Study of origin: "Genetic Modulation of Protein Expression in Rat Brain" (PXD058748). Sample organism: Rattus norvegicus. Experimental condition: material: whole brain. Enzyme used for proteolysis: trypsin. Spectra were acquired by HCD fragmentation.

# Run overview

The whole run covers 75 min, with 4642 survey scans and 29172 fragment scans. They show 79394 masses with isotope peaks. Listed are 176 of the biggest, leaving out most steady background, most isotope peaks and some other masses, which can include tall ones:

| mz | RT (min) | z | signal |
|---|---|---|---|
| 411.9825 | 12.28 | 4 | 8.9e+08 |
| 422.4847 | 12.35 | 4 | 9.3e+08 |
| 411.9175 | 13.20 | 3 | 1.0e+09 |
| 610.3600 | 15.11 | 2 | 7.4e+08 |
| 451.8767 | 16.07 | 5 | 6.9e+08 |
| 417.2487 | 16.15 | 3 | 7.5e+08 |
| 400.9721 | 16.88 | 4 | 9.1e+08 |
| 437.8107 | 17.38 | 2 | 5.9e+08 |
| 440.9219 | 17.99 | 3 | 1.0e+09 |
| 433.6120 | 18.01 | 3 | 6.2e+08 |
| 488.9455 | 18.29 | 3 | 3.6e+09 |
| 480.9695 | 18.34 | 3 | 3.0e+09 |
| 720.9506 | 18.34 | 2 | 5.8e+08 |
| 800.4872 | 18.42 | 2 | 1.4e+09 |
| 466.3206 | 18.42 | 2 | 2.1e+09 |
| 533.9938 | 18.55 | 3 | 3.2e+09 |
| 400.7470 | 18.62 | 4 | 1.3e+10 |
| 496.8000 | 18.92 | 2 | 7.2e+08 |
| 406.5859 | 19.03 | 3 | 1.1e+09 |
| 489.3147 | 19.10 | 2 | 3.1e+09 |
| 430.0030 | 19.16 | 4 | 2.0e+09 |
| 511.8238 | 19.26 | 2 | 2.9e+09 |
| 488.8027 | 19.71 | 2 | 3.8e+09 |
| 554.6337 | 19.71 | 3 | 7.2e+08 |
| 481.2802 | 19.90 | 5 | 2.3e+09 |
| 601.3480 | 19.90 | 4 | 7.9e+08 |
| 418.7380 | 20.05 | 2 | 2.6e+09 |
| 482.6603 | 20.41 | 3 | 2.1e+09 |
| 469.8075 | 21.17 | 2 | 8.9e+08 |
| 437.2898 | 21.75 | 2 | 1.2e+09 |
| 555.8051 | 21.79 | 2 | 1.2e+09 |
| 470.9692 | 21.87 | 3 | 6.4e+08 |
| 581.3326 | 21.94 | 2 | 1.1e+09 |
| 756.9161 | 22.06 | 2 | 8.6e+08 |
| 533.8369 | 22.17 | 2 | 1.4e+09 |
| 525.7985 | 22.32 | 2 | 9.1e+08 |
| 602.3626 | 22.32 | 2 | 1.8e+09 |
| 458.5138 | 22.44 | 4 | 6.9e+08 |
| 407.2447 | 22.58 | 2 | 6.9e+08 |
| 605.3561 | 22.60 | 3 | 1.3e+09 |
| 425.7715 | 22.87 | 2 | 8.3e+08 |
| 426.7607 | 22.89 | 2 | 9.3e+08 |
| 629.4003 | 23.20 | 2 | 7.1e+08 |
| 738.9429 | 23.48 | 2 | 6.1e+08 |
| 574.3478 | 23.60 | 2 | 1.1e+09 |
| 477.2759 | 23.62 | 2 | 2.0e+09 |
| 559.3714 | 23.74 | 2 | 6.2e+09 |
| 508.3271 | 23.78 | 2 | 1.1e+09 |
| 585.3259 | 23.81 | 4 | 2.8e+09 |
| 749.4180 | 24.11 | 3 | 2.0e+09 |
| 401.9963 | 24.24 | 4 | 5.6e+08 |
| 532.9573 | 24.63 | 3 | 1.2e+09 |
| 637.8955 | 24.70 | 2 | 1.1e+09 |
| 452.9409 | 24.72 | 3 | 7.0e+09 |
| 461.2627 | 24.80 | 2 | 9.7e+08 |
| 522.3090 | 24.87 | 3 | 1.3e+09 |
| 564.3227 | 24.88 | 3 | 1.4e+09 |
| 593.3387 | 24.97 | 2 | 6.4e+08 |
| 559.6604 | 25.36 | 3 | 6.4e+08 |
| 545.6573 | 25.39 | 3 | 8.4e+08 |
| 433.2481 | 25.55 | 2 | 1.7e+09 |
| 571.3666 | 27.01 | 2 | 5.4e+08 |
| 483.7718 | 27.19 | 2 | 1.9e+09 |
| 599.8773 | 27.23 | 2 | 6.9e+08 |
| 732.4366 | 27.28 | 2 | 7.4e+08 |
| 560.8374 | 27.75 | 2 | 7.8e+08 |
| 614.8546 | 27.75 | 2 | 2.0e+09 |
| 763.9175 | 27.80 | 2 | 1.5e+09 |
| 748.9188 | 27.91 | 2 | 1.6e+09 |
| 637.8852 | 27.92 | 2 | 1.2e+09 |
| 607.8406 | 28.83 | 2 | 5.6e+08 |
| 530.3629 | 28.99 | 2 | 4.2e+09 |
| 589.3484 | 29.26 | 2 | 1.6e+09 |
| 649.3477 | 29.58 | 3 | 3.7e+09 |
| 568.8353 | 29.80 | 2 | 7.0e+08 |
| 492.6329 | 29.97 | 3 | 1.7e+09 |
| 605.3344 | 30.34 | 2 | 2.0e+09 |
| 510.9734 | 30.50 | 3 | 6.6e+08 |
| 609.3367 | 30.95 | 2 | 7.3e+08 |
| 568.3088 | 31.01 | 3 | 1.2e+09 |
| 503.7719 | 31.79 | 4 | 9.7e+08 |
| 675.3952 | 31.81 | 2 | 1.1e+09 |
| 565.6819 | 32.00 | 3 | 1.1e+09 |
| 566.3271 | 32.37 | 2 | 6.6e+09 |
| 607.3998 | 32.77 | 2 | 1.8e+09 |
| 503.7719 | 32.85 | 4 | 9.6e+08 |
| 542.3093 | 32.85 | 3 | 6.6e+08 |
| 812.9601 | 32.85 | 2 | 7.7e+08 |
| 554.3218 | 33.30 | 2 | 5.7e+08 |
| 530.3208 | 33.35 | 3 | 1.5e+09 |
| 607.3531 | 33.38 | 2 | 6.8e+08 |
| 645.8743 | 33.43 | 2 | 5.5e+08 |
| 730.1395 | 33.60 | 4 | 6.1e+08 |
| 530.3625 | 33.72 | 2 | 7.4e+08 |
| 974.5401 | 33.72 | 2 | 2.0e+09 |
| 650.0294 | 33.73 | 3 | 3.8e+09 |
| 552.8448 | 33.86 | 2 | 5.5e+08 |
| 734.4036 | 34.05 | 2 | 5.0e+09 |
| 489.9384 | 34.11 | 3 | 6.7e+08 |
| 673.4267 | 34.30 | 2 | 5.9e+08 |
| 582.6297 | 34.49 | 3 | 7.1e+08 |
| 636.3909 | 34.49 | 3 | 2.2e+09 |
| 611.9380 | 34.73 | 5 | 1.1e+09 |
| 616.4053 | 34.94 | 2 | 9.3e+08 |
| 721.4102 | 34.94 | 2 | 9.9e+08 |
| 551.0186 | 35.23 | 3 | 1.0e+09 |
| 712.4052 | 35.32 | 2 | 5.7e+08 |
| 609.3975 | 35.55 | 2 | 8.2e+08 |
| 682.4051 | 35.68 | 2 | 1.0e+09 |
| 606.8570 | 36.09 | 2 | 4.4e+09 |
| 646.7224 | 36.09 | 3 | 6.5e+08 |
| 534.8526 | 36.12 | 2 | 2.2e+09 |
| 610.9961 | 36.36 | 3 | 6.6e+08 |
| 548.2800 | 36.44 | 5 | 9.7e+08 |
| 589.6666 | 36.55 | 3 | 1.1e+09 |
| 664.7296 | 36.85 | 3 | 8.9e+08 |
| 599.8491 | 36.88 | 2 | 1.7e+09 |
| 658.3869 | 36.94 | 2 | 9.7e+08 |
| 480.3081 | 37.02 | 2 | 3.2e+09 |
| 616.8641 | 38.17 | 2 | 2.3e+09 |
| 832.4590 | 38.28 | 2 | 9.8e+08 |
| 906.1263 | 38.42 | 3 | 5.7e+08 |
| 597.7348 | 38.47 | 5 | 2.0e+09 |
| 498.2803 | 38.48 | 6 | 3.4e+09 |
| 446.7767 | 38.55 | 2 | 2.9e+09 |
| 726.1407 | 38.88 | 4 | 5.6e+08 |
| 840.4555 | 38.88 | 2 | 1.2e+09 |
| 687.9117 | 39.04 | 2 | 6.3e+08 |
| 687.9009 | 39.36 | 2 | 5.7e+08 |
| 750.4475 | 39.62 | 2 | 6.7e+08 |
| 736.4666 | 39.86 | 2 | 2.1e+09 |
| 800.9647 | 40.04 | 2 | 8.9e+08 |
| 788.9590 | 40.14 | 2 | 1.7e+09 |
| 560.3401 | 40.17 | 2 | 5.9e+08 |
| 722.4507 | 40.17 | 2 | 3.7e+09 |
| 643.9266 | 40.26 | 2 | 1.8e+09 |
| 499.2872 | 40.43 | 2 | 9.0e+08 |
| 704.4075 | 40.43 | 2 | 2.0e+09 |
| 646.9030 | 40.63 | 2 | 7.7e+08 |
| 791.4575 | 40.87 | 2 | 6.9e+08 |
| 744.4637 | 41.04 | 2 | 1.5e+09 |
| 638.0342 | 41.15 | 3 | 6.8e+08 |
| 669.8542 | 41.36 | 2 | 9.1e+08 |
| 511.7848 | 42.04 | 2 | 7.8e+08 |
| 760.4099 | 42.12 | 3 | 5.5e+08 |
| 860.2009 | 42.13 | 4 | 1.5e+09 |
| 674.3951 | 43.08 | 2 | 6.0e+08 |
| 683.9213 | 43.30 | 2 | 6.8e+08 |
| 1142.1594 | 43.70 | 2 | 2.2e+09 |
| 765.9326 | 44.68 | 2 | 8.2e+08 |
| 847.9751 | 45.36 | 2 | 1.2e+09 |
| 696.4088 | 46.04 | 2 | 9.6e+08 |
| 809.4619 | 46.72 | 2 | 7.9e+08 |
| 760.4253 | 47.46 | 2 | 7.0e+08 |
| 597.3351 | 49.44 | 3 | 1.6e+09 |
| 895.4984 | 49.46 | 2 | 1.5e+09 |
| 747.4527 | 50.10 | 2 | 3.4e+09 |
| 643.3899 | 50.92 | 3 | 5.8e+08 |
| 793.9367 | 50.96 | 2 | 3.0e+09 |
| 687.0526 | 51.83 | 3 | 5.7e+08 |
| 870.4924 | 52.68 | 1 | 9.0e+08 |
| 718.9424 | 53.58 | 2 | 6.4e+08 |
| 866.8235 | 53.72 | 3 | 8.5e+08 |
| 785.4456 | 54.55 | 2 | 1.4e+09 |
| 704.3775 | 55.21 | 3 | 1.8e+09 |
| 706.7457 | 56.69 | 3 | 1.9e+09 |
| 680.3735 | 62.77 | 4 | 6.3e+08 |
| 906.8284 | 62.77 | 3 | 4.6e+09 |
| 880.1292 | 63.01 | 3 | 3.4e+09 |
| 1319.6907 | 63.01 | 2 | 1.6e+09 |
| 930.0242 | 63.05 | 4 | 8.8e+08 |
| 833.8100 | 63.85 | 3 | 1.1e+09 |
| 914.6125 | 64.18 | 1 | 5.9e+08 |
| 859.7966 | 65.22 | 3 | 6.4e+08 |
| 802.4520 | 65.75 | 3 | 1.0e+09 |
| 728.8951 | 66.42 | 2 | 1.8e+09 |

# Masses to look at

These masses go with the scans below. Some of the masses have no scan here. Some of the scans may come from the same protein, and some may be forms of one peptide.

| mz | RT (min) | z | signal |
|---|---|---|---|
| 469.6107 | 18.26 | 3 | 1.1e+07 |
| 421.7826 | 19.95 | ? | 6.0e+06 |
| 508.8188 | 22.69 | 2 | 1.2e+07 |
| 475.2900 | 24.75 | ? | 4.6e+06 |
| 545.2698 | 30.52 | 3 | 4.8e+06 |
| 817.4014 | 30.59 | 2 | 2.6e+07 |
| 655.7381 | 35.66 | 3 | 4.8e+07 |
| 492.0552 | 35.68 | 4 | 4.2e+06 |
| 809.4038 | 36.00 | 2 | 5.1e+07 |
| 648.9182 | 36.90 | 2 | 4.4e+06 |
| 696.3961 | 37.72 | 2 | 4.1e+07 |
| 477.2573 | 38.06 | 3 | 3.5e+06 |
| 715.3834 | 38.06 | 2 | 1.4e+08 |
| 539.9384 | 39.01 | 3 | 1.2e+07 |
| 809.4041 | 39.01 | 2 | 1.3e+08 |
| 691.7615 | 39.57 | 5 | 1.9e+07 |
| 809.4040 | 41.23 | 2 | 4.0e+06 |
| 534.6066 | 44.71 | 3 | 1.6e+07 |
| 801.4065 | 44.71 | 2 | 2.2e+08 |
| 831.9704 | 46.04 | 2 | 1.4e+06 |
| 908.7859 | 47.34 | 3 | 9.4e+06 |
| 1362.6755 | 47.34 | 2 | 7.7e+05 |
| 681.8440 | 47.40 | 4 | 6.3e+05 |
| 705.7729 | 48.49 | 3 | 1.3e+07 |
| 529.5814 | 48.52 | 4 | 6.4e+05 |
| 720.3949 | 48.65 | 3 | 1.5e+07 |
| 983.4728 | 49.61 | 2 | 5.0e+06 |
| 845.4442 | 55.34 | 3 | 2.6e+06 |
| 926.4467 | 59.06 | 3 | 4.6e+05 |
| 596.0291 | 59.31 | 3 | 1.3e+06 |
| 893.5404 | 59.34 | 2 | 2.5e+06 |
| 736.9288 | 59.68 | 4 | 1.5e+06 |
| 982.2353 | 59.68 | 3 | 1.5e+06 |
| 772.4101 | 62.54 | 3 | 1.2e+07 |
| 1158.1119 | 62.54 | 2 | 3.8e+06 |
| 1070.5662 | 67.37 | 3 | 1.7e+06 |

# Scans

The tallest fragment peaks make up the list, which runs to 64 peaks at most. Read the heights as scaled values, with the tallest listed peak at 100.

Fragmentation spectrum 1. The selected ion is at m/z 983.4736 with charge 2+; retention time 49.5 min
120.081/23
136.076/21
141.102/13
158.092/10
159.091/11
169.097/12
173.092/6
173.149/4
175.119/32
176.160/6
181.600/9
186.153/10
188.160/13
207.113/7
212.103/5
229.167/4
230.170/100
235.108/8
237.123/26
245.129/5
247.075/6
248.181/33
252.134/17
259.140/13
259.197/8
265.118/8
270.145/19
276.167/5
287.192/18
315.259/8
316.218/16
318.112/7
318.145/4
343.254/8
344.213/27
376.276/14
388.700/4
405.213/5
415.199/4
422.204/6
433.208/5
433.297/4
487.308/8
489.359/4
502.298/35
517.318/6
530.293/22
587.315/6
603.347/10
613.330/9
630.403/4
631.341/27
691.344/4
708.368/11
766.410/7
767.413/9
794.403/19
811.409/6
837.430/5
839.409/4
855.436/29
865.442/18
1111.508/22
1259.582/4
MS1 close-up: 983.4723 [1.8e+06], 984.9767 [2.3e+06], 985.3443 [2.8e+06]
Peak labels:
175.119 → y1+ +R
276.167 → y2+ +T
708.368 → y6+
855.436 → y7+ +F
287.192 → b1+ +[TMT6plex]-G
344.213 → b2+ +G
530.293 → b3+ +W
631.341 → b4+ +T
794.403 → b5+ +Y
865.442 → b6+ +A
1111.508 → b8+ +MD
158.092 → y1-NH3+
259.140 → y2-NH3+
422.204 → y3-NH3+
691.344 → y6-NH3+
837.430 → y7-H2O+
613.330 → b4-H2O+
259.197 → a1+
316.218 → a2+
502.298 → a3+
603.347 → a4+
766.410 → a5+
141.102 → PA-CO internal
169.097 → PA internal
173.092 → AT internal
207.113 → YA-CO internal
235.108 → YA internal
237.123 → TY-CO internal
245.129 → FP internal
247.075 → MD internal
252.134 → PAT-H2O internal
265.118 → TY internal
270.145 → PAT internal
318.112 → AMD internal
433.208 → PATY internal
120.081 → imm(F)
136.076 → imm(Y)
159.091 → imm(W)
230.170 → intact tag
Likeliest peptide: [TMT6plex]-GGWTYAMDFPATYTR (99%)
From: Tectonin beta-propeller repeat-containing protein 1 (Tecpr1, Q3ZBA0)

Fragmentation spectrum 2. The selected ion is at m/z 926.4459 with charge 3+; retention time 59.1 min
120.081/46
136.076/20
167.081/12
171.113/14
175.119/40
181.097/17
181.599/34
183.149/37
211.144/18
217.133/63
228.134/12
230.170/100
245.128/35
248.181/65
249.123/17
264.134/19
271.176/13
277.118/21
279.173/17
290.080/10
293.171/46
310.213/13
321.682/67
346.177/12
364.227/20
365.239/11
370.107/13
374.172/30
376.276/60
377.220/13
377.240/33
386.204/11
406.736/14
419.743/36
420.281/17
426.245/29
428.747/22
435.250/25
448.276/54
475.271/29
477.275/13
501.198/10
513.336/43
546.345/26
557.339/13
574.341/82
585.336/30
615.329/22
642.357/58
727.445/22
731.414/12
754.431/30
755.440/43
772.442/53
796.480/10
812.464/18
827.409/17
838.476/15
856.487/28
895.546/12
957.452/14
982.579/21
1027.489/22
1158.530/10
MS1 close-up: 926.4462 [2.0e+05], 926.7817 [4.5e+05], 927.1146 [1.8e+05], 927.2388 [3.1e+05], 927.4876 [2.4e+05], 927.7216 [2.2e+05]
Peak labels:
175.119 → y1+ +R
827.409 → y7+
1027.489 → y9+ +AE
1158.530 → y10+ +M
377.240 → b1+ +[TMT6plex]-F
448.276 → b2+ +A
585.336 → b3+ +H
293.171 → b3++
642.357 → b4+ +G
321.682 → b4++
755.440 → b5+ +I
856.487 → b6+ +T
428.747 → b6++
477.275 → b7++ +P
615.329 → b9++ +FE
271.176 → y2-NH3+
838.476 → b6-H2O+
419.743 → b6-H2O++
420.281 → a2+
557.339 → a3+
727.445 → a5+
346.177 → TPF internal
374.172 → PFE internal
120.081 → imm(F)
136.076 → imm(Y)
230.170 → intact tag
Likeliest peptide: [TMT6plex]-FAHGITPFEFENMAESTGMYLR (99%)
From: Zinc finger CCHC domain-containing protein 8 (Zcchc8, D3ZUL8)

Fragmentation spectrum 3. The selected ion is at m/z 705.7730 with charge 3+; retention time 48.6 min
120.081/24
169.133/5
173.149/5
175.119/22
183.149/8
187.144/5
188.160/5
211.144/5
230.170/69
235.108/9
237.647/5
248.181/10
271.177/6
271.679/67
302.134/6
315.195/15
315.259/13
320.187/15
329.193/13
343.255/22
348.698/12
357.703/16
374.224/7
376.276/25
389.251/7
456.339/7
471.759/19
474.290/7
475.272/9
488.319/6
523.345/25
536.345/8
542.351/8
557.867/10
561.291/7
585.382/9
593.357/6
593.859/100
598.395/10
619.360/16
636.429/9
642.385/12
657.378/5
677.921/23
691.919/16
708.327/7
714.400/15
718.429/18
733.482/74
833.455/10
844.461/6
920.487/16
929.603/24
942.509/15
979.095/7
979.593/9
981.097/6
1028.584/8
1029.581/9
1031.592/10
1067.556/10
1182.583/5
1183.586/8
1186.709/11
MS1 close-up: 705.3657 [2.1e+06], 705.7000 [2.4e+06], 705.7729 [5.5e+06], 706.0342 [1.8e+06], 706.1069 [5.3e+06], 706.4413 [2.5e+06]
Peak labels:
376.276 → y1+ +K[TMT6plex]
523.345 → y2+ +F
636.429 → y3+ +L
733.482 → y4+ +P
929.603 → y6+ +PV
343.255 → b1+ +[TMT6plex]-L
456.339 → b2+ +L
585.382 → b3+ +E
536.345 → b5++ +EK[TMT6plex]
1186.709 → b6+ +D
593.859 → b6++
642.385 → b7++ +P
691.919 → b8++ +V
315.259 → a1+
120.081 → imm(F)
230.170 → intact tag
Likeliest peptide: [TMT6plex]-LLEEK[TMT6plex]DPVPLFK[TMT6plex] (99%)
From: Large ribosomal subunit protein bL28m (Mrpl28, A6HD89)

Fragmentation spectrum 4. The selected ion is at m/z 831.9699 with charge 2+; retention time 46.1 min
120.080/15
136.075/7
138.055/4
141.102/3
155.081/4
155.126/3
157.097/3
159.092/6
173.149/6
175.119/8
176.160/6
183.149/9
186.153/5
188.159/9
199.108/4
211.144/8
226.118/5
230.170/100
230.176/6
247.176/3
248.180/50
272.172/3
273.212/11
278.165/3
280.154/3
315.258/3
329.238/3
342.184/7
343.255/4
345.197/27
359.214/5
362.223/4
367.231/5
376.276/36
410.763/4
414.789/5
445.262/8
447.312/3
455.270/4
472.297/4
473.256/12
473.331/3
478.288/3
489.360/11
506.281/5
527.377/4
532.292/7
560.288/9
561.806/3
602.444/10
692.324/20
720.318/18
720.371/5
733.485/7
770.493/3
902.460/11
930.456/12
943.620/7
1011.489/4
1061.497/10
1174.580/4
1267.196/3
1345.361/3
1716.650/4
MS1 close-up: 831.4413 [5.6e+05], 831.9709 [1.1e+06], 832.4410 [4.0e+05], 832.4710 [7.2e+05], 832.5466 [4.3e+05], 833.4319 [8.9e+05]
Peak labels:
376.276 → y1+ +K[TMT6plex]
489.360 → y2+ +L
602.444 → y3+ +L
733.485 → y4+ +M
943.620 → y6+ +PL
345.197 → b1+ +[TMT6plex]-D
473.256 → b2+ +Q
560.288 → b3+ +S
720.318 → b4+ +C[Carbamidomethyl]
930.456 → b6+ +PL
1061.497 → b7+ +M
1174.580 → b8+ +L
445.262 → a2+
532.292 → a3+
692.324 → a4+
902.460 → a6+
342.184 → PLM internal
455.270 → PLML internal
230.170 → intact tag
Likeliest peptide: [TMT6plex]-DQSC[Carbamidomethyl]PLMLLK[TMT6plex] (99%)
From: Mitochondrial inner membrane protease ATP23 (Atp23, M0R4I7)

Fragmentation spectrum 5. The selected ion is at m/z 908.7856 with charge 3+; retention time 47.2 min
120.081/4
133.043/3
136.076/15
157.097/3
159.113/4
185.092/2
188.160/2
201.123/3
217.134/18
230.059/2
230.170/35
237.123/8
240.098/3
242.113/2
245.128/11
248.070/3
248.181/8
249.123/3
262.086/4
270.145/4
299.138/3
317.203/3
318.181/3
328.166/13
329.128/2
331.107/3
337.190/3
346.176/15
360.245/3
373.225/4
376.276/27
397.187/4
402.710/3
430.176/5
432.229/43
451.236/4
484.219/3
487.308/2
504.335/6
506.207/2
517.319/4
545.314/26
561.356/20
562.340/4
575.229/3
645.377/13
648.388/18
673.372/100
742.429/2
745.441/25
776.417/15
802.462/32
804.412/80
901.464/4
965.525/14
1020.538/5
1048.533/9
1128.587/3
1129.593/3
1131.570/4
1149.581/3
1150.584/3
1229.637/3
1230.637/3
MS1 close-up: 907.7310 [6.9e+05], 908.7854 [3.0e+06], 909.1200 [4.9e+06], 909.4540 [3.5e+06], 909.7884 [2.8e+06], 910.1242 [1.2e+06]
Peak labels:
376.276 → y1+ +K[TMT6plex]
504.335 → y2+ +Q
561.356 → y3+ +G
648.388 → y4+ +S
745.441 → y5+ +P
373.225 → y5++
802.462 → y6+ +G
965.525 → y7+ +Y
1128.587 → y8+ +Y
1229.637 → y9+ +T
317.203 → b1+ +[TMT6plex]-S
432.229 → b2+ +D
545.314 → b3+ +I
673.372 → b4+ +Q
804.412 → b5+ +M
901.464 → b6+ +P
1048.533 → b7+ +F
1149.581 → b8+ +T
487.308 → y2-NH3+
1131.570 → b8-H2O+
517.319 → a3+
645.377 → a4+
776.417 → a5+
1020.538 → a7+
157.097 → PS-CO internal
185.092 → PS internal
201.123 → VT internal
217.134 → PF-CO internal
230.059 → C[Carbamidomethyl]S-H2O internal
242.113 → GPS internal
245.128 → PF internal
248.070 → C[Carbamidomethyl]S internal
249.123 → FT internal
262.086 → TC[Carbamidomethyl] internal
328.166 → PFT-H2O internal
346.176 → PFT internal
506.207 → PFTC[Carbamidomethyl] internal
120.081 → imm(F)
133.043 → imm(C(cam))
136.076 → imm(Y)
230.170 → intact tag
1129.593 → y8+ isotope
1150.584 → b8+ isotope
1230.637 → y9+ isotope
Likeliest peptide: [TMT6plex]-SDIQMPFTC[Carbamidomethyl]SVTYYGPSGQK[TMT6plex] (99%)
From: CD166 antigen (Alcam, O35112)

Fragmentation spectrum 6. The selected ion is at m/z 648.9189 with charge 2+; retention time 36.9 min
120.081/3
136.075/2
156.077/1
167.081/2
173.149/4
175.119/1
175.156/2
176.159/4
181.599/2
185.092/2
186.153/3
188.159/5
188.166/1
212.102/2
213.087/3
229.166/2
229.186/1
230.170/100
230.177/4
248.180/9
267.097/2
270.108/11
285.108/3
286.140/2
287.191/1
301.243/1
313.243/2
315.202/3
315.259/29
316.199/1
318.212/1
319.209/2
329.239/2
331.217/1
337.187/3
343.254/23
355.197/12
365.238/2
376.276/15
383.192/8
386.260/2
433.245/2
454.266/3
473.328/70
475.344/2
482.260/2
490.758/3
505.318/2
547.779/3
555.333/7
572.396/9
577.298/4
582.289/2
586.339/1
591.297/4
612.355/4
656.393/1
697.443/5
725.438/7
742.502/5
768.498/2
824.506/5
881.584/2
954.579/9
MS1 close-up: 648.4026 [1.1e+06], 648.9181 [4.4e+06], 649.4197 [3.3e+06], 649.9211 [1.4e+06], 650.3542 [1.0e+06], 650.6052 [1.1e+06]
Peak labels:
376.276 → y1+ +K[TMT6plex]
473.328 → y2+ +P
572.396 → y3+ +V
742.502 → y5+ +GI
954.579 → y7+ +PD
343.254 → b1+ +[TMT6plex]-I
555.333 → b3+ +PD
612.355 → b4+ +G
725.438 → b5+ +I
824.506 → b6+ +V
315.259 → a1+
697.443 → a5+
185.092 → PD-CO internal
213.087 → PD internal
270.108 → PDG internal
286.140 → DGI internal
383.192 → PDGI internal
482.260 → PDGIV internal
230.170 → intact tag
Likeliest peptide: [TMT6plex]-IPDGIVPK[TMT6plex] (99%)
From: Calsyntenin-2 (Clstn2, Q8VDA1)

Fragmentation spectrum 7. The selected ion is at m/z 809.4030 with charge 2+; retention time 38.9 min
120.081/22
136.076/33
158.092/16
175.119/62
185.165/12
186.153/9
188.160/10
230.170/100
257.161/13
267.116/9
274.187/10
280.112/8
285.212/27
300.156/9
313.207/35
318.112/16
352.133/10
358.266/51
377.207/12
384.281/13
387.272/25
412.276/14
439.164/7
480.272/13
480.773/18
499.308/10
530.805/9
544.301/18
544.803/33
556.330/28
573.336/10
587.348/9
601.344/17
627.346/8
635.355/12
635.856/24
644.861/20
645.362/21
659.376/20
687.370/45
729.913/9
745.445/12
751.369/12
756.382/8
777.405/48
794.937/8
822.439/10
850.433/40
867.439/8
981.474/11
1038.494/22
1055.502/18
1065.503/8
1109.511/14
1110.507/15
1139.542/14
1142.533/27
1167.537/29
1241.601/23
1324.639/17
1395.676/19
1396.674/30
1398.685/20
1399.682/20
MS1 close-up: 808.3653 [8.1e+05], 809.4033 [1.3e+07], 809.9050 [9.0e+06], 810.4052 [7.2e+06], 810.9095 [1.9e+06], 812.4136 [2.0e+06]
Peak labels:
175.119 → y1+ +R
274.187 → y2+ +V
387.272 → y3+ +L
573.336 → y5+ +GE
867.439 → y7+ +YM
1055.502 → y9+ +GM
1142.533 → y10+ +S
1241.601 → y11+ +V
377.207 → b1+ +[TMT6plex]-M[Oxidation]
751.369 → b5+
158.092 → y1-NH3+
257.161 → y2-NH3+
412.276 → b2-CH4SO+
499.308 → b3-CH4SO+
556.330 → b4-CH4SO+
687.370 → b5-CH4SO+
850.433 → b6-CH4SO+
981.474 → b7-CH4SO+
1038.494 → b8-CH4SO+
1167.537 → b9-CH4SO+
777.405 → precursor-CH4SO++
300.156 → GEL internal
318.112 → MGE internal
352.133 → GMY internal
439.164 → SGMY internal
136.076 → imm(Y)
230.170 → intact tag
Likeliest peptide: [TMT6plex]-M[Oxidation]VSGMYMGELVR (99%)
From: Hexokinase-1 (Hk1, P05708)

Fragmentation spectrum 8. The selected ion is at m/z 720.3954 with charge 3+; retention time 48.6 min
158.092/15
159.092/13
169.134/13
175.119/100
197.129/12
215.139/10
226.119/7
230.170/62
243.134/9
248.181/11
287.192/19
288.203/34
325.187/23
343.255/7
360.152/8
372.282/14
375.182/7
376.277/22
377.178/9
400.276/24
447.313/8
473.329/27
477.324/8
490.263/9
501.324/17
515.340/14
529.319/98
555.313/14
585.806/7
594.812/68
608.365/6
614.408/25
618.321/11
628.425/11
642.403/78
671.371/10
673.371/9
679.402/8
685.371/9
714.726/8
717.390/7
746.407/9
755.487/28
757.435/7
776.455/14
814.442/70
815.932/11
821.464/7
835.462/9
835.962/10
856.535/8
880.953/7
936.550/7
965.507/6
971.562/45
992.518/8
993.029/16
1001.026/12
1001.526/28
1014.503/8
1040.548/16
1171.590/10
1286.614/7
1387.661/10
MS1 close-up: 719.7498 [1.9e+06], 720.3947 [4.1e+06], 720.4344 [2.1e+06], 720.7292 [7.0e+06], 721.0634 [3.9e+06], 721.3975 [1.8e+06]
Peak labels:
175.119 → y1+ +R
377.178 → y3+ +SD
490.263 → y4+ +L
618.321 → y5+ +Q
717.390 → y6+ +V
814.442 → y7+ +P
594.812 → y10++ +MSR
815.932 → y14++
287.192 → b1+ +[TMT6plex]-G
400.276 → b2+ +L
529.319 → b3+ +E
642.403 → b4+ +I
755.487 → b5+ +L
856.535 → b6+ +T
971.562 → b7+ +D
673.371 → b10++ +MSR
835.462 → b13++ +PVQ
993.029 → b16++ +LSD
158.092 → y1-NH3+
360.152 → y3-NH3+
1040.548 → y9-NH3+
1171.590 → y10-NH3+
585.806 → y10-H2O++
1286.614 → y11-NH3+
1387.661 → y12-NH3+
372.282 → a2+
501.324 → a3+
614.408 → a4+
714.726 → precursor-NH3+++
169.134 → PV-CO internal
197.129 → PV internal
215.139 → LT internal
243.134 → LE internal
325.187 → PVQ internal
375.182 → MSR internal
230.170 → intact tag
835.962 → b13++ isotope
Likeliest peptide: [TMT6plex]-GLEILTDMSRPVQLSDR (99%)
From: T-complex protein 1 subunit delta (Cct4, Q7TPB1)

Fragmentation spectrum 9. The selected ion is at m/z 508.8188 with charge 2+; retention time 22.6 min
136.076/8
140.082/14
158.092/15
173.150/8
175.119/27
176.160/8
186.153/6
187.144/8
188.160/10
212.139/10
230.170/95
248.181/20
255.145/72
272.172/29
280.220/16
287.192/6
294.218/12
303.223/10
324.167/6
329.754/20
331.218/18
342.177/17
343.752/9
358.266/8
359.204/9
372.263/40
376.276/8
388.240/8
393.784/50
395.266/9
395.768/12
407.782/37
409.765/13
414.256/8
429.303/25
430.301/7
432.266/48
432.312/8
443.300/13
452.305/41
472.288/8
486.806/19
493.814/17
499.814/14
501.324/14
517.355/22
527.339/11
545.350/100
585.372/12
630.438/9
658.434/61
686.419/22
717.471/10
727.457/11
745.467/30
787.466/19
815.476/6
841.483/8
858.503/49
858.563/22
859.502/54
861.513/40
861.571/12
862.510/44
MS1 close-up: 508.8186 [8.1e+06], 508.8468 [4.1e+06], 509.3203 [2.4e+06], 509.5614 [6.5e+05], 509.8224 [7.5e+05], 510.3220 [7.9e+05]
Peak labels:
175.119 → y1+ +R
272.172 → y2+ +P
359.204 → y3+ +S
472.288 → y4+ +L
585.372 → y5+ +L
686.419 → y6+ +T
331.218 → b1+ +[TMT6plex]-T
432.266 → b2+ +T
545.350 → b3+ +L
658.434 → b4+ +L
745.467 → b5+ +S
158.092 → y1-NH3+
255.145 → y2-NH3+
342.177 → y3-NH3+
414.256 → b2-H2O+
527.339 → b3-H2O+
727.457 → b5-H2O+
303.223 → a1+
517.355 → a3+
630.438 → a4+
717.471 → a5+
499.814 → precursor-H2O++
230.170 → intact tag
Likeliest peptide: [TMT6plex]-TTLLSPR (99%)
From: Neurexin-2 (Nrxn2, Q63374) (or a close relative)

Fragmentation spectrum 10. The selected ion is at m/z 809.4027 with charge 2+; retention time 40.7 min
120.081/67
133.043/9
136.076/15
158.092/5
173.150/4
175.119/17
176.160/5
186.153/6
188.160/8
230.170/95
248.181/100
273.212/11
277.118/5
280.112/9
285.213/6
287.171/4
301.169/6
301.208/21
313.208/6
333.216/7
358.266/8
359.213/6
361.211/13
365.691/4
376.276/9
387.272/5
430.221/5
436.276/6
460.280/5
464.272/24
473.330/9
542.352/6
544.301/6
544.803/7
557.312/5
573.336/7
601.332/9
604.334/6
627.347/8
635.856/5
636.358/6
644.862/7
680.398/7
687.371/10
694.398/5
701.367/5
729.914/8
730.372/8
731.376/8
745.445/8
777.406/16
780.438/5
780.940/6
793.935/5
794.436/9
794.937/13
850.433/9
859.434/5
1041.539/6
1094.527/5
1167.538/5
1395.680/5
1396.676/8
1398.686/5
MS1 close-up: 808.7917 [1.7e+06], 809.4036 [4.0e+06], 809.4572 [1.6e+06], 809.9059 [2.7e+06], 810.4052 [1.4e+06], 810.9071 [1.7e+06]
Peak labels:
175.119 → y1+ +R
387.272 → y3+ +LV
573.336 → y5+ +GE
361.211 → b1+ +[TMT6plex]-M
460.280 → b2+ +V
604.334 → b4+ +SG
158.092 → y1-NH3+
1094.527 → y10-CH4SO+
687.371 → b5-CH4SO+
850.433 → b6-CH4SO+
1167.538 → b9-CH4SO+
333.216 → a1+
777.406 → precursor-CH4SO++
136.076 → imm(Y)
230.170 → intact tag
Likeliest peptide: [TMT6plex]-MVSGM[Oxidation]YMGELVR (45%); alternatively [TMT6plex]-MVSGMYM[Oxidation]GELVR (40%)
These differ only in where the modification sits.
From: Hexokinase-1 (Hk1, P05708)

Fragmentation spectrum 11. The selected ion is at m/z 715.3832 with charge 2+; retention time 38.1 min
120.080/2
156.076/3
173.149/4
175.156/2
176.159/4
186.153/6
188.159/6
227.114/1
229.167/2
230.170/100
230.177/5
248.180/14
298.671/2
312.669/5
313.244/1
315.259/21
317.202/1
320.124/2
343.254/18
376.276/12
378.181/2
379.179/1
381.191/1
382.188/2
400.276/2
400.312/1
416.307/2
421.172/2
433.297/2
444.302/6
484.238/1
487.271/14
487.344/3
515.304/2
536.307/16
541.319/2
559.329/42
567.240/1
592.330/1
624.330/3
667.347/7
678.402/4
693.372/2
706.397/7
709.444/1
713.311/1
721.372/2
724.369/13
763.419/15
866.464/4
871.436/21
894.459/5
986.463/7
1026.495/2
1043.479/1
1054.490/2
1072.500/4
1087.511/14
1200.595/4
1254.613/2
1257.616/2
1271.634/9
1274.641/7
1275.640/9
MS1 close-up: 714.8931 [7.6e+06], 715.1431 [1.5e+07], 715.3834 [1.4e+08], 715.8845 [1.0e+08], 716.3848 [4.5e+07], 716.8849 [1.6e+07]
Peak labels:
376.276 → y1+ +K[TMT6plex]
536.307 → y2+ +C[Carbamidomethyl]
667.347 → y3+ +M
724.369 → y4+ +G
871.436 → y5+ +F
986.463 → y6+ +D
1087.511 → y7+ +T
343.254 → b1+ +[TMT6plex]-I
444.302 → b2+ +T
559.329 → b3+ +D
706.397 → b4+ +F
763.419 → b5+ +G
894.459 → b6+ +M
1054.490 → b7+ +C[Carbamidomethyl]
541.319 → b3-H2O+
315.259 → a1+
416.307 → a2+
678.402 → a4+
866.464 → a6+
1026.495 → a7+
320.124 → DFG internal
421.172 → TDFG internal
120.080 → imm(F)
230.170 → intact tag
Likeliest peptide: [TMT6plex]-ITDFGMC[Carbamidomethyl]K[TMT6plex] (99%)
From: Protein kinase C gamma type (Prkcg, P63319)

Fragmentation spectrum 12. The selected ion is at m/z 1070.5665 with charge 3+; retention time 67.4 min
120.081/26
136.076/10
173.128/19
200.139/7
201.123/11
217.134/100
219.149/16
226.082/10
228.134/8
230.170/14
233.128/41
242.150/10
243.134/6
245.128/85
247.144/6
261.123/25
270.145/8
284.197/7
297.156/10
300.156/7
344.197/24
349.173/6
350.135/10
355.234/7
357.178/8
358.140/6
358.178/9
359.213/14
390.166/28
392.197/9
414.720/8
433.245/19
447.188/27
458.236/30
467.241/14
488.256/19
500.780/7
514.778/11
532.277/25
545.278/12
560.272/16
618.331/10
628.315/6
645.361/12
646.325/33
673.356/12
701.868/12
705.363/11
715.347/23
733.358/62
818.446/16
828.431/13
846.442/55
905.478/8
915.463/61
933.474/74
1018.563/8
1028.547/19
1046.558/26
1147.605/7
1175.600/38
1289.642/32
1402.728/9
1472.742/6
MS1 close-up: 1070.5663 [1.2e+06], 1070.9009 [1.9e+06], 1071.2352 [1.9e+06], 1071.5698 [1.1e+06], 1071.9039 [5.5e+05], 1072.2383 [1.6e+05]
Peak labels:
433.245 → y4+
359.213 → b1+ +[TMT6plex]-E
488.256 → b2+ +E
545.278 → b3+ +G
646.325 → b4+ +T
733.358 → b5+ +S
846.442 → b6+ +L
933.474 → b7+ +S
1046.558 → b8+ +L
1175.600 → b9+ +E
1289.642 → b10+ +N
1402.728 → b11+ +L
628.315 → b4-H2O+
715.347 → b5-H2O+
828.431 → b6-H2O+
915.463 → b7-H2O+
1028.547 → b8-H2O+
1472.742 → b12-NH3+
618.331 → a4+
705.363 → a5+
818.446 → a6+
905.478 → a7+
1018.563 → a8+
1147.605 → a9+
173.128 → SL-CO internal
200.139 → NL-CO internal
201.123 → SL internal
217.134 → FP-CO internal
219.149 → FV-CO internal
228.134 → NL internal
233.128 → PY-CO internal
242.150 → LQ internal
243.134 → LE internal
245.128 → FP internal
247.144 → FV internal
261.123 → PY internal
284.197 → GLL internal
300.156 → EGL internal
344.197 → PFV internal
350.135 → YEG internal
355.234 → LLQ internal
357.178 → LEN internal
390.166 → PYE internal
392.197 → FPF internal
447.188 → PYEG internal
560.272 → PYEGL internal
673.356 → PYEGLL internal
120.081 → imm(F)
136.076 → imm(Y)
230.170 → intact tag
Likeliest peptide: [TMT6plex]-EEGTSLSLENLSLNPYEGLLLQFPFVA (90%)
From: Amino acid transporter heavy chain SLC3A2 (Slc3a2, Q794F9)

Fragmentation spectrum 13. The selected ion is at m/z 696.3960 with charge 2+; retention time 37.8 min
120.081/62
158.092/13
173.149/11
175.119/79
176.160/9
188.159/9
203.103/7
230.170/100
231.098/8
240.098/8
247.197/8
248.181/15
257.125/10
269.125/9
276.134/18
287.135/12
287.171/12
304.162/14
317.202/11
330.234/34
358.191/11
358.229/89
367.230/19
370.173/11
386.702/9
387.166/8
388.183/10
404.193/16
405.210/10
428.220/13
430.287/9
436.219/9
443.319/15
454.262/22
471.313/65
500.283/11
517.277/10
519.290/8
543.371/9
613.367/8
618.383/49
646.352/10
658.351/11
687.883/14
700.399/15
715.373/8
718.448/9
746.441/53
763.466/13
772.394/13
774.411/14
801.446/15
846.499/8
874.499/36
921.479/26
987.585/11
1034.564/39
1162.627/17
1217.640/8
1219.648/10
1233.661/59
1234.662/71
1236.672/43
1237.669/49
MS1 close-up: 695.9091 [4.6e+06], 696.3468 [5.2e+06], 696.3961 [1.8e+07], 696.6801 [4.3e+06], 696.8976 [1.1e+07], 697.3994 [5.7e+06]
Peak labels:
175.119 → y1+ +R
304.162 → y2+ +E
405.210 → y3+ +T
646.352 → y5+ +QL
774.411 → y6+ +Q
921.479 → y7+ +F
1034.564 → y8+ +I
358.229 → b1+ +[TMT6plex]-Q
471.313 → b2+ +I
618.383 → b3+ +F
746.441 → b4+ +Q
874.499 → b5+ +Q
987.585 → b6+ +L
158.092 → y1-NH3+
287.135 → y2-NH3+
388.183 → y3-NH3+
500.283 → y4-H2O+
330.234 → a1+
443.319 → a2+
718.448 → a4+
846.499 → a5+
687.883 → precursor-NH3++
203.103 → TE-CO internal
231.098 → TE internal
257.125 → QQ internal
276.134 → FQ internal
404.193 → FQQ internal
517.277 → IFQQ internal
120.081 → imm(F)
230.170 → intact tag
Likeliest peptide: [TMT6plex]-QIFQQLTER (99%)
From: Tectonin beta-propeller repeat-containing protein 1 (Tecpr1, Q3ZBA0)

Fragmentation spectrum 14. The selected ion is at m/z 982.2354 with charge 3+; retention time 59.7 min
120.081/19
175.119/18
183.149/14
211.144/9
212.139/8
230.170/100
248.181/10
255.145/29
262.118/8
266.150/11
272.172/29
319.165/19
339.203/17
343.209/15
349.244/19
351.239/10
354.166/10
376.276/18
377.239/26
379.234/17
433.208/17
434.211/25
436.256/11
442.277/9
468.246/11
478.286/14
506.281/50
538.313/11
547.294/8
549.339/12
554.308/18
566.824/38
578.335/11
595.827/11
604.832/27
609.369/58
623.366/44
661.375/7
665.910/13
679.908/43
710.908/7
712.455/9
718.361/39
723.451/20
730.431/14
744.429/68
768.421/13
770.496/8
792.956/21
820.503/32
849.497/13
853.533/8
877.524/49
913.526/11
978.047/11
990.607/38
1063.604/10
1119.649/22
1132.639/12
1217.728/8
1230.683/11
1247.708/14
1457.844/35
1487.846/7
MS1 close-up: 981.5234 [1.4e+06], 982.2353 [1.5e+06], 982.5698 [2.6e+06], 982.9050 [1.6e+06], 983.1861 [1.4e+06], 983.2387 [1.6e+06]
Peak labels:
175.119 → y1+ +R
272.172 → y2+ +P
343.209 → y3+ +A
442.277 → y4+ +V
723.451 → y7+ +PAL
820.503 → y8+ +P
877.524 → y9+ +G
990.607 → y10+ +L
1119.649 → y11+ +E
1247.708 → y12+ +Q
1457.844 → y14+ +PL
377.239 → b1+ +[TMT6plex]-F
506.281 → b2+ +E
718.361 → b4+ +PD
538.313 → b5++ +K[TMT6plex]
1132.639 → b6+ +G
566.824 → b6++
623.366 → b7++ +I
679.908 → b8++ +L
1487.846 → b9+ +E
744.429 → b9++
792.956 → b10++ +P
849.497 → b11++ +L
913.526 → b12++ +Q
978.047 → b13++ +E
255.145 → y2-NH3+
609.369 → y6-NH3+
1230.683 → y12-NH3+
349.244 → a1+
478.286 → a2+
183.149 → PL-CO internal
211.144 → PL internal
266.150 → PPA internal
339.203 → PLQ internal
379.234 → PPAL internal
468.246 → EPLQ internal
549.339 → PPALVA internal
853.533 → PDK[TMT6plex]GIL internal
120.081 → imm(F)
230.170 → intact tag
Likeliest peptide: [TMT6plex]-FEPDK[TMT6plex]GILEPLQELGPPALVAPR (99%)
From: Leucine-rich repeat LGI family, member 4 (Lgi4, F7FDT1)

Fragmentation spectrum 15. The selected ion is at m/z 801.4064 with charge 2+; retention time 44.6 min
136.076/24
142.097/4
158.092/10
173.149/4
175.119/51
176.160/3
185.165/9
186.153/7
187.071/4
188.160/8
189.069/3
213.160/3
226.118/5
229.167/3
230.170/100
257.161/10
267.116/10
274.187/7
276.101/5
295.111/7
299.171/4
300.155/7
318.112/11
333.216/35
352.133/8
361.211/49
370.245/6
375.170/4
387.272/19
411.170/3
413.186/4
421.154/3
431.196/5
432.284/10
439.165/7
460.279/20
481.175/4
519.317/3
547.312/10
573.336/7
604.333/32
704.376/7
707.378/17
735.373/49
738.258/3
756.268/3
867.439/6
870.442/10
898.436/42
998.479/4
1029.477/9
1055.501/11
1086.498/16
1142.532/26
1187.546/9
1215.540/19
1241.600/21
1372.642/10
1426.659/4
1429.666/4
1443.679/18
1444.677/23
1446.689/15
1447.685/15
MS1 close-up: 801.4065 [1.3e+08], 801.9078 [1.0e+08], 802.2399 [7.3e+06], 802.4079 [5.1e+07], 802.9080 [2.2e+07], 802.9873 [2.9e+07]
Against scan 7, this peptide measures about 15.99 Da lighter. Recurring here: that scan's y1+, y2+, y3+, y5+, y7+, y9+, y10+ and y11+. Shifted by that mass: scan 7's b1+ to 361.211, b5+ to 735.373.
Peak labels:
175.119 → y1+ +R
274.187 → y2+ +V
387.272 → y3+ +L
573.336 → y5+ +GE
704.376 → y6+ +M
867.439 → y7+ +Y
998.479 → y8+ +M
1055.501 → y9+ +G
1142.532 → y10+ +S
1241.600 → y11+ +V
361.211 → b1+ +[TMT6plex]-M
460.279 → b2+ +V
547.312 → b3+ +S
604.333 → b4+ +G
735.373 → b5+ +M
898.436 → b6+ +Y
1029.477 → b7+ +M
1086.498 → b8+ +G
1215.540 → b9+ +E
158.092 → y1-NH3+
257.161 → y2-NH3+
370.245 → y3-NH3+
333.216 → a1+
432.284 → a2+
519.317 → a3+
707.378 → a5+
870.442 → a6+
1187.546 → a9+
185.165 → LV-CO internal
187.071 → GE internal
189.069 → GM internal
213.160 → LV internal
267.116 → MY-CO internal
276.101 → SGM internal
295.111 → MY internal
300.155 → GEL internal
318.112 → MGE internal
352.133 → GMY internal
375.170 → VSGM internal
431.196 → MGEL internal
439.165 → SGMY internal
481.175 → YMGE internal
136.076 → imm(Y)
230.170 → intact tag
Likeliest peptide: [TMT6plex]-MVSGMYMGELVR (99%)
From: Hexokinase-1 (Hk1, P05708)

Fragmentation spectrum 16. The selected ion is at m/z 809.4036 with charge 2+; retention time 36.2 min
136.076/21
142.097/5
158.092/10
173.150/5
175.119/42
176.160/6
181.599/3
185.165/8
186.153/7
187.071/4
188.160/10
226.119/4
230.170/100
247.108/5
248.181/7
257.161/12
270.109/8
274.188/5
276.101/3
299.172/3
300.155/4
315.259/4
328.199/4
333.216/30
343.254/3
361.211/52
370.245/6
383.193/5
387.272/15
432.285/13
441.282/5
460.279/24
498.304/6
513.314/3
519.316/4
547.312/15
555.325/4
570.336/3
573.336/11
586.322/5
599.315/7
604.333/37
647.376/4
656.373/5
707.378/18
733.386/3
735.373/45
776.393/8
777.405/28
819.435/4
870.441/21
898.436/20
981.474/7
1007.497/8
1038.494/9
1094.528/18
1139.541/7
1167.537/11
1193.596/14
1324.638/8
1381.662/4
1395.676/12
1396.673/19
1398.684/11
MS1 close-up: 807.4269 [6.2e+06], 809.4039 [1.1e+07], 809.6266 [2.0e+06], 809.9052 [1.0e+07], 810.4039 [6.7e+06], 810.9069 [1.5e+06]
The same precursor as scan 7, but 3 min earlier. A modification may sit on another residue here, which would move the fragments between the two sites. Recurring here: that scan's y1+, y2+, y3+ and y5+.
Peak labels:
175.119 → y1+ +R
274.188 → y2+ +V
387.272 → y3+ +L
573.336 → y5+ +GE
361.211 → b1+ +[TMT6plex]-M
460.279 → b2+ +V
547.312 → b3+ +S
604.333 → b4+ +G
735.373 → b5+ +M
898.436 → b6+ +Y
158.092 → y1-NH3+
257.161 → y2-NH3+
370.245 → y3-NH3+
498.304 → y4-H2O+
555.325 → y5-H2O+
656.373 → y6-CH4SO+
819.435 → y7-CH4SO+
1007.497 → y9-CH4SO+
1094.528 → y10-CH4SO+
1193.596 → y11-CH4SO+
586.322 → b4-H2O+
981.474 → b7-CH4SO+
1038.494 → b8-CH4SO+
1167.537 → b9-CH4SO+
333.216 → a1+
432.285 → a2+
519.316 → a3+
707.378 → a5+
870.441 → a6+
777.405 → precursor-CH4SO++
187.071 → GE internal
276.101 → SGM internal
300.155 → GEL internal
136.076 → imm(Y)
230.170 → intact tag
Likeliest peptide: [TMT6plex]-MVSGMYM[Oxidation]GELVR (99%)
From: Hexokinase-1 (Hk1, P05708)

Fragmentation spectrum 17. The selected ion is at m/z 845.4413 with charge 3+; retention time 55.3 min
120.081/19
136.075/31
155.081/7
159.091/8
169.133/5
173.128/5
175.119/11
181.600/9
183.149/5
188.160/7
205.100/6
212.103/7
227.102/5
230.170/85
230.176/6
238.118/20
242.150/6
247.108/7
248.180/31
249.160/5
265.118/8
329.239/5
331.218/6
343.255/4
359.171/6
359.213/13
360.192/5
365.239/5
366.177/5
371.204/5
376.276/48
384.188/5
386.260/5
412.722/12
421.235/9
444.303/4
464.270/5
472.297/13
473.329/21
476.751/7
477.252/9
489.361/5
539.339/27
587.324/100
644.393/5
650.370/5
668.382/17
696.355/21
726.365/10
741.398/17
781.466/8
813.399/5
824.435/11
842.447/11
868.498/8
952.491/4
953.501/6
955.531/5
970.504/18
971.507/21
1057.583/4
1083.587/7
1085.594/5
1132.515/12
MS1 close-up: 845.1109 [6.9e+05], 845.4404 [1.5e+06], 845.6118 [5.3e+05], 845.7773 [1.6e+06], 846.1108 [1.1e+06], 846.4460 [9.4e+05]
Peak labels:
376.276 → y1+ +K[TMT6plex]
539.339 → y2+ +Y
668.382 → y3+ +E
781.466 → y4+ +L
868.498 → y5+ +S
955.531 → y6+ +S
726.365 → y10++
359.213 → b1+ +[TMT6plex]-E
472.297 → b2+ +I
587.324 → b3+ +D
741.398 → b5+ +PG
842.447 → b6+ +T
970.504 → b7+ +Q
1083.587 → b8+ +L
650.370 → y3-H2O+
824.435 → b6-H2O+
952.491 → b7-H2O+
331.218 → a1+
444.303 → a2+
155.081 → PG internal
242.150 → QL internal
247.108 → YT-H2O internal
265.118 → YT internal
384.188 → PGTQ internal
136.075 → imm(Y)
230.170 → intact tag
971.507 → b7+ isotope
Likeliest peptide: [TMT6plex]-EIDPGTQLYTMTSSLEYK[TMT6plex] (99%)
From: CD166 antigen (Alcam, O35112)

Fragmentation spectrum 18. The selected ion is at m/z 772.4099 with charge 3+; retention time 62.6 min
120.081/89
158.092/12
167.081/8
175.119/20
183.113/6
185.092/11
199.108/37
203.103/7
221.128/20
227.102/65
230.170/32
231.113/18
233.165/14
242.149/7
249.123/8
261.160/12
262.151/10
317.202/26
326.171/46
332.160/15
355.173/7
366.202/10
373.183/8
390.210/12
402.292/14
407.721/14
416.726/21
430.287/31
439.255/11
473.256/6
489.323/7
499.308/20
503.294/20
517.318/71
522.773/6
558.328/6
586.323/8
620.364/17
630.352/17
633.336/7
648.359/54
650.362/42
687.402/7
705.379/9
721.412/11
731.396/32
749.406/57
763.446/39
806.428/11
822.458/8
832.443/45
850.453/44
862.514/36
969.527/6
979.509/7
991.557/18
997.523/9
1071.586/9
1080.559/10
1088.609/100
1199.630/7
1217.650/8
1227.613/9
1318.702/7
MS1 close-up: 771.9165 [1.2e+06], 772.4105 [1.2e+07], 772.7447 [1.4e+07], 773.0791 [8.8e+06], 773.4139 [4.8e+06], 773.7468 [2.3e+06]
Peak labels:
175.119 → y1+ +R
262.151 → y2+ +S
390.210 → y3+ +Q
503.294 → y4+ +L
650.362 → y5+ +F
763.446 → y6+ +L
862.514 → y7+ +V
991.557 → y8+ +E
1088.609 → y9+ +P
1217.650 → y10+ +E
1318.702 → y11+ +T
317.202 → b1+ +[TMT6plex]-S
430.287 → b2+ +I
517.318 → b3+ +S
648.359 → b4+ +M
749.406 → b5+ +T
850.453 → b6+ +T
997.523 → b7+ +F
1227.613 → b9+ +TE
158.092 → y1-NH3+
373.183 → y3-NH3+
633.336 → y5-NH3+
1071.586 → y9-NH3+
499.308 → b3-H2O+
630.352 → b4-H2O+
731.396 → b5-H2O+
832.443 → b6-H2O+
979.509 → b7-H2O+
1080.559 → b8-H2O+
402.292 → a2+
489.323 → a3+
620.364 → a4+
721.412 → a5+
822.458 → a6+
969.527 → a7+
185.092 → TT-H2O internal
199.108 → EP-CO internal
203.103 → TT internal
221.128 → TF-CO internal
227.102 → EP internal
231.113 → TF-H2O internal
233.165 → LF-CO internal
242.149 → LQ internal
249.123 → TF internal
261.160 → LF internal
326.171 → PEV internal
439.255 → PEVL internal
586.323 → PEVLF internal
120.081 → imm(F)
230.170 → intact tag
Likeliest peptide: [TMT6plex]-SISMTTFTEPEVLFLQSR (99%)
From: ArfGAP with FG repeats 2 (Agfg2, A0A8I5ZV55)

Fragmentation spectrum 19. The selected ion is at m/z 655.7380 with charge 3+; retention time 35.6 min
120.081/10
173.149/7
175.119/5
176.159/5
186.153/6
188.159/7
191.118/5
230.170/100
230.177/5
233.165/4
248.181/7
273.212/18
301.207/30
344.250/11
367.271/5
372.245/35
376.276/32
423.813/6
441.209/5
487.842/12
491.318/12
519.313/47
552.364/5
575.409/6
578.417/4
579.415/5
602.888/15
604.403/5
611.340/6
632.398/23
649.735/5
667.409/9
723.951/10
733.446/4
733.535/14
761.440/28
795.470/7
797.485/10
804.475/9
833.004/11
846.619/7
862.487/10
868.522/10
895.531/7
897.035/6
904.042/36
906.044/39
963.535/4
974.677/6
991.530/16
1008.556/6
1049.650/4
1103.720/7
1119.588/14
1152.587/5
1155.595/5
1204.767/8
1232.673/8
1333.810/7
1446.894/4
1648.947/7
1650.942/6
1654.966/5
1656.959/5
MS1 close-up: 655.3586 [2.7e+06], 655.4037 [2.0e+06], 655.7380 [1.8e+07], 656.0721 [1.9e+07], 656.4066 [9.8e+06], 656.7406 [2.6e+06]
Peak labels:
376.276 → y1+ +K[TMT6plex]
733.535 → y2+ +K[TMT6plex]
367.271 → y2++
846.619 → y3+ +L
423.813 → y3++
974.677 → y4+ +Q
487.842 → y4++
1103.720 → y5+ +E
552.364 → y5++
1204.767 → y6+ +T
602.888 → y6++
1333.810 → y7+ +E
667.409 → y7++
1446.894 → y8+ +L
723.951 → y8++
797.485 → y9++ +F
833.004 → y10++ +A
301.207 → b1+ +[TMT6plex]-A
372.245 → b2+ +A
519.313 → b3+ +F
632.398 → b4+ +L
761.440 → b5+ +E
862.487 → b6+ +T
991.530 → b7+ +E
1119.588 → b8+ +Q
1232.673 → b9+ +L
795.470 → b10++ +K[TMT6plex]
273.212 → a1+
344.250 → a2+
491.318 → a3+
604.403 → a4+
733.446 → a5+
963.535 → a7+
649.735 → precursor-H2O+++
120.081 → imm(F)
230.170 → intact tag
Likeliest peptide: [TMT6plex]-AAFLETEQLK[TMT6plex]K[TMT6plex] (99%)
From: CD166 antigen (Alcam, O35112)

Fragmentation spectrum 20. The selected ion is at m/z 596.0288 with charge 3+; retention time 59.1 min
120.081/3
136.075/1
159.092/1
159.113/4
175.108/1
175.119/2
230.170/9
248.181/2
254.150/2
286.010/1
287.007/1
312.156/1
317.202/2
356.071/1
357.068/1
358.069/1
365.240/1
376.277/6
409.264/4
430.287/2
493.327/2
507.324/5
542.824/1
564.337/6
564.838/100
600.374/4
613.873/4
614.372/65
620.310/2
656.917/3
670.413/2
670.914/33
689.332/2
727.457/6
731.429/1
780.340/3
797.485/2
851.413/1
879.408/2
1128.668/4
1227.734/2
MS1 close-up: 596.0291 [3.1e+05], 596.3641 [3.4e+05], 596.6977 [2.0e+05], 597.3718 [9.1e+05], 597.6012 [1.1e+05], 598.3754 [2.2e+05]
Peak labels:
175.108 → y2+ +VG
409.264 → b3++ +[TMT6plex]-EK[TMT6plex]T
507.324 → b5++ +PV
1128.668 → b6+ +D
564.838 → b6++
1227.734 → b7+ +V
614.372 → b7++
670.914 → b8++ +I
727.457 → b9++ +L
797.485 → b11-H2O++
312.156 → PVD internal
230.170 → intact tag
Likeliest peptide: [TMT6plex]-EK[TMT6plex]TPVDVILASVG (99%)
From: Coatomer subunit gamma (Copg2, A0ABK0L4I3)

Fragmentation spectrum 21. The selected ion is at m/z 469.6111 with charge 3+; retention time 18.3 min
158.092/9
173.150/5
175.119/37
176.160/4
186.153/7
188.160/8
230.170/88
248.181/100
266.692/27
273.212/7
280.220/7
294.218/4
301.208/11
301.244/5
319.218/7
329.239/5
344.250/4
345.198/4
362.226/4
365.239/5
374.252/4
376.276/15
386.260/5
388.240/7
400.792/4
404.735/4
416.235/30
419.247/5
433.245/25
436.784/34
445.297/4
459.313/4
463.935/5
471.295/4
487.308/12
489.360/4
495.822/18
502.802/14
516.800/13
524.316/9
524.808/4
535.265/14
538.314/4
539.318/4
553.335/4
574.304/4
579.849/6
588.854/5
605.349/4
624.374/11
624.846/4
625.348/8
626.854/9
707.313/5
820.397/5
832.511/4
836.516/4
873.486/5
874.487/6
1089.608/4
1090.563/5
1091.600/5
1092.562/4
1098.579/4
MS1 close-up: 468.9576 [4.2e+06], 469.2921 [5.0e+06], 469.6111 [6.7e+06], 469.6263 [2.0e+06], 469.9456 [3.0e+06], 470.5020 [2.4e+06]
Peak labels:
175.119 → y1+ +R
535.265 → y4+ +C[Carbamidomethyl]IS
707.313 → y6+ +GD
820.397 → y7+ +L
294.218 → b1++ +[TMT6plex]-K[TMT6plex]
436.784 → b4++ +LGD
516.800 → b5++ +C[Carbamidomethyl]
158.092 → y1-NH3+
463.935 → precursor-NH3+++
230.170 → intact tag
Likeliest peptide: [TMT6plex]-K[TMT6plex]LGDC[Carbamidomethyl]ISR (98%)
From: CD166 antigen (Alcam, O35112)

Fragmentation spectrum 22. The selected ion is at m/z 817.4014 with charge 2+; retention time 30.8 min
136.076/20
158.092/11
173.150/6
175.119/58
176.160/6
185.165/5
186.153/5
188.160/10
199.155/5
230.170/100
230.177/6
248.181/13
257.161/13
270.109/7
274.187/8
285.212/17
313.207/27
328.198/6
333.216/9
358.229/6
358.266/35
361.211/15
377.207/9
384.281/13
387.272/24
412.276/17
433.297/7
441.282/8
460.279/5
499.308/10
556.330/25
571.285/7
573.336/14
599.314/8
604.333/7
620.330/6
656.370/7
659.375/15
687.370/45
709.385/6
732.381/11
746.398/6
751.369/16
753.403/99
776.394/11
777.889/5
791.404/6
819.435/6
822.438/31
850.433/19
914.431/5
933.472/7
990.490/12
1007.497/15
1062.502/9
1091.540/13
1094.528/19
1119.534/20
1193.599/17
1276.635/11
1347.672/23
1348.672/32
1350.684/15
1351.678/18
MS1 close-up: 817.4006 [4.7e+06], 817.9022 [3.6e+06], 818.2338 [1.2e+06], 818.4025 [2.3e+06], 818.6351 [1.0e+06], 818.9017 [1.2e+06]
Compared with scan 16, this peptide measures about 16.00 Da heavier. Recurring here: scan 16's b1+, b2+, b4+, y1+, y2+, y3+ and y5+. Shifted by that mass: scan 16's b5+ to 751.369, b6+ to 914.431.
Peak labels:
175.119 → y1+ +R
274.187 → y2+ +V
387.272 → y3+ +L
573.336 → y5+ +GE
361.211 → b1+ +[TMT6plex]-M
460.279 → b2+ +V
604.333 → b4+ +SG
751.369 → b5+ +M[Oxidation]
914.431 → b6+ +Y
158.092 → y1-NH3+
257.161 → y2-NH3+
656.370 → y6-CH4SO+
819.435 → y7-CH4SO+
687.370 → b5-CH4SO+
850.433 → b6-CH4SO+
333.216 → a1+
136.076 → imm(Y)
230.170 → intact tag
Likeliest peptide: [TMT6plex]-MVSGM[Oxidation]YM[Oxidation]GELVR (98%)
From: Hexokinase-1 (Hk1, P05708)

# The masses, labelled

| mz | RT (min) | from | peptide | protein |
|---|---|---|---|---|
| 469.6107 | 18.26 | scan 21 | [TMT6plex]-K[TMT6plex]LGDC[Carbamidomethyl]ISR | Alcam |
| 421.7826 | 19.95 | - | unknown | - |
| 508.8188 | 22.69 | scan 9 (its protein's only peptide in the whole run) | [TMT6plex]-TTLLSPR | Nrxn2 (or a close relative) (rests on one peptide) |
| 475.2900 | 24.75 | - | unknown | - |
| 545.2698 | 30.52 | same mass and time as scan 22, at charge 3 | [TMT6plex]-MVSGM[Oxidation]YM[Oxidation]GELVR | Hk1 |
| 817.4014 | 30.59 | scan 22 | [TMT6plex]-MVSGM[Oxidation]YM[Oxidation]GELVR | Hk1 |
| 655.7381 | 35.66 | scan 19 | [TMT6plex]-AAFLETEQLK[TMT6plex]K[TMT6plex] | Alcam |
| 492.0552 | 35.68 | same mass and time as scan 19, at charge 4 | [TMT6plex]-AAFLETEQLK[TMT6plex]K[TMT6plex] | Alcam |
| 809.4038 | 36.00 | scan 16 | [TMT6plex]-MVSGMYM[Oxidation]GELVR | Hk1 |
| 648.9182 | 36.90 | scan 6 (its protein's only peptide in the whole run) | [TMT6plex]-IPDGIVPK[TMT6plex] | Clstn2 (rests on one peptide) |
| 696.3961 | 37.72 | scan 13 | [TMT6plex]-QIFQQLTER | Tecpr1 |
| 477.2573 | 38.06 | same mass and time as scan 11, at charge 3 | [TMT6plex]-ITDFGMC[Carbamidomethyl]K[TMT6plex] | Prkcg |
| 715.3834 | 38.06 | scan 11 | [TMT6plex]-ITDFGMC[Carbamidomethyl]K[TMT6plex] | Prkcg |
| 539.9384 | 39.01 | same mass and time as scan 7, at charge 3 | [TMT6plex]-M[Oxidation]VSGMYMGELVR | Hk1 |
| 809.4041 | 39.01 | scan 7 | [TMT6plex]-M[Oxidation]VSGMYMGELVR | Hk1 |
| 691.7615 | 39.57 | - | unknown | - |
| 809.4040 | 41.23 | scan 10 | [TMT6plex]-MVSGM[Oxidation]YMGELVR (site uncertain) | Hk1 |
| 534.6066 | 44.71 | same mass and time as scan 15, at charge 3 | [TMT6plex]-MVSGMYMGELVR | Hk1 |
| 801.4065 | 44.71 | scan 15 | [TMT6plex]-MVSGMYMGELVR | Hk1 |
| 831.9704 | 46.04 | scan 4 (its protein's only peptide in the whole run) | [TMT6plex]-DQSC[Carbamidomethyl]PLMLLK[TMT6plex] | Atp23 (rests on one peptide) |
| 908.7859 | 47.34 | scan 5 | [TMT6plex]-SDIQMPFTC[Carbamidomethyl]SVTYYGPSGQK[TMT6plex] | Alcam |
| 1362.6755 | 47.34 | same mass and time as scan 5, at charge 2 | [TMT6plex]-SDIQMPFTC[Carbamidomethyl]SVTYYGPSGQK[TMT6plex] | Alcam |
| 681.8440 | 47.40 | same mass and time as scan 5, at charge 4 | [TMT6plex]-SDIQMPFTC[Carbamidomethyl]SVTYYGPSGQK[TMT6plex] | Alcam |
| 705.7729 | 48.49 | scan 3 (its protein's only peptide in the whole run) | [TMT6plex]-LLEEK[TMT6plex]DPVPLFK[TMT6plex] | Mrpl28 (rests on one peptide) |
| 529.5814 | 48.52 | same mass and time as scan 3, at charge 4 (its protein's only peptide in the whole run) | [TMT6plex]-LLEEK[TMT6plex]DPVPLFK[TMT6plex] | Mrpl28 (rests on one peptide) |
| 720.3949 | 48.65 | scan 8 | [TMT6plex]-GLEILTDMSRPVQLSDR | Cct4 |
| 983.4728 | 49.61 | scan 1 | [TMT6plex]-GGWTYAMDFPATYTR | Tecpr1 |
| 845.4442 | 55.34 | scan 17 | [TMT6plex]-EIDPGTQLYTMTSSLEYK[TMT6plex] | Alcam |
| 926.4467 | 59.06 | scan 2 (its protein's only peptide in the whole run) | [TMT6plex]-FAHGITPFEFENMAESTGMYLR | Zcchc8 (rests on one peptide) |
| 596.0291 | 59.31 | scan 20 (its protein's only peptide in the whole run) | [TMT6plex]-EK[TMT6plex]TPVDVILASVG | Copg2 (rests on one peptide) |
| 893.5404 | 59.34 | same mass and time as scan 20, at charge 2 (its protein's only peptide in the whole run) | [TMT6plex]-EK[TMT6plex]TPVDVILASVG | Copg2 (rests on one peptide) |
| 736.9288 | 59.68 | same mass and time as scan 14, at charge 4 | [TMT6plex]-FEPDK[TMT6plex]GILEPLQELGPPALVAPR | Lgi4 |
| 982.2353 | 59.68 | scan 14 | [TMT6plex]-FEPDK[TMT6plex]GILEPLQELGPPALVAPR | Lgi4 |
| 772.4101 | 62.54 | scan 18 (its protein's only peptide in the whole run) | [TMT6plex]-SISMTTFTEPEVLFLQSR | Agfg2 (rests on one peptide) |
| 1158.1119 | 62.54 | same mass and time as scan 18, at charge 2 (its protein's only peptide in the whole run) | [TMT6plex]-SISMTTFTEPEVLFLQSR | Agfg2 (rests on one peptide) |
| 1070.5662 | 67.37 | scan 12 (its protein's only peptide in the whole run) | [TMT6plex]-EEGTSLSLENLSLNPYEGLLLQFPFVA | Slc3a2 (rests on one peptide) |

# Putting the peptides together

- Scans 1 and 13: 2 peptides of Tectonin beta-propeller repeat-containing protein 1 (Tecpr1, Q3ZBA0). These scans cover residues 136-150 and 586-594 of its 1166 residues.
- Scans 5, 17, 19 and 21: 4 peptides of CD166 antigen (Alcam, O35112). These scans cover residues 143-160, 191-208 and 212-231 of its 583 residues.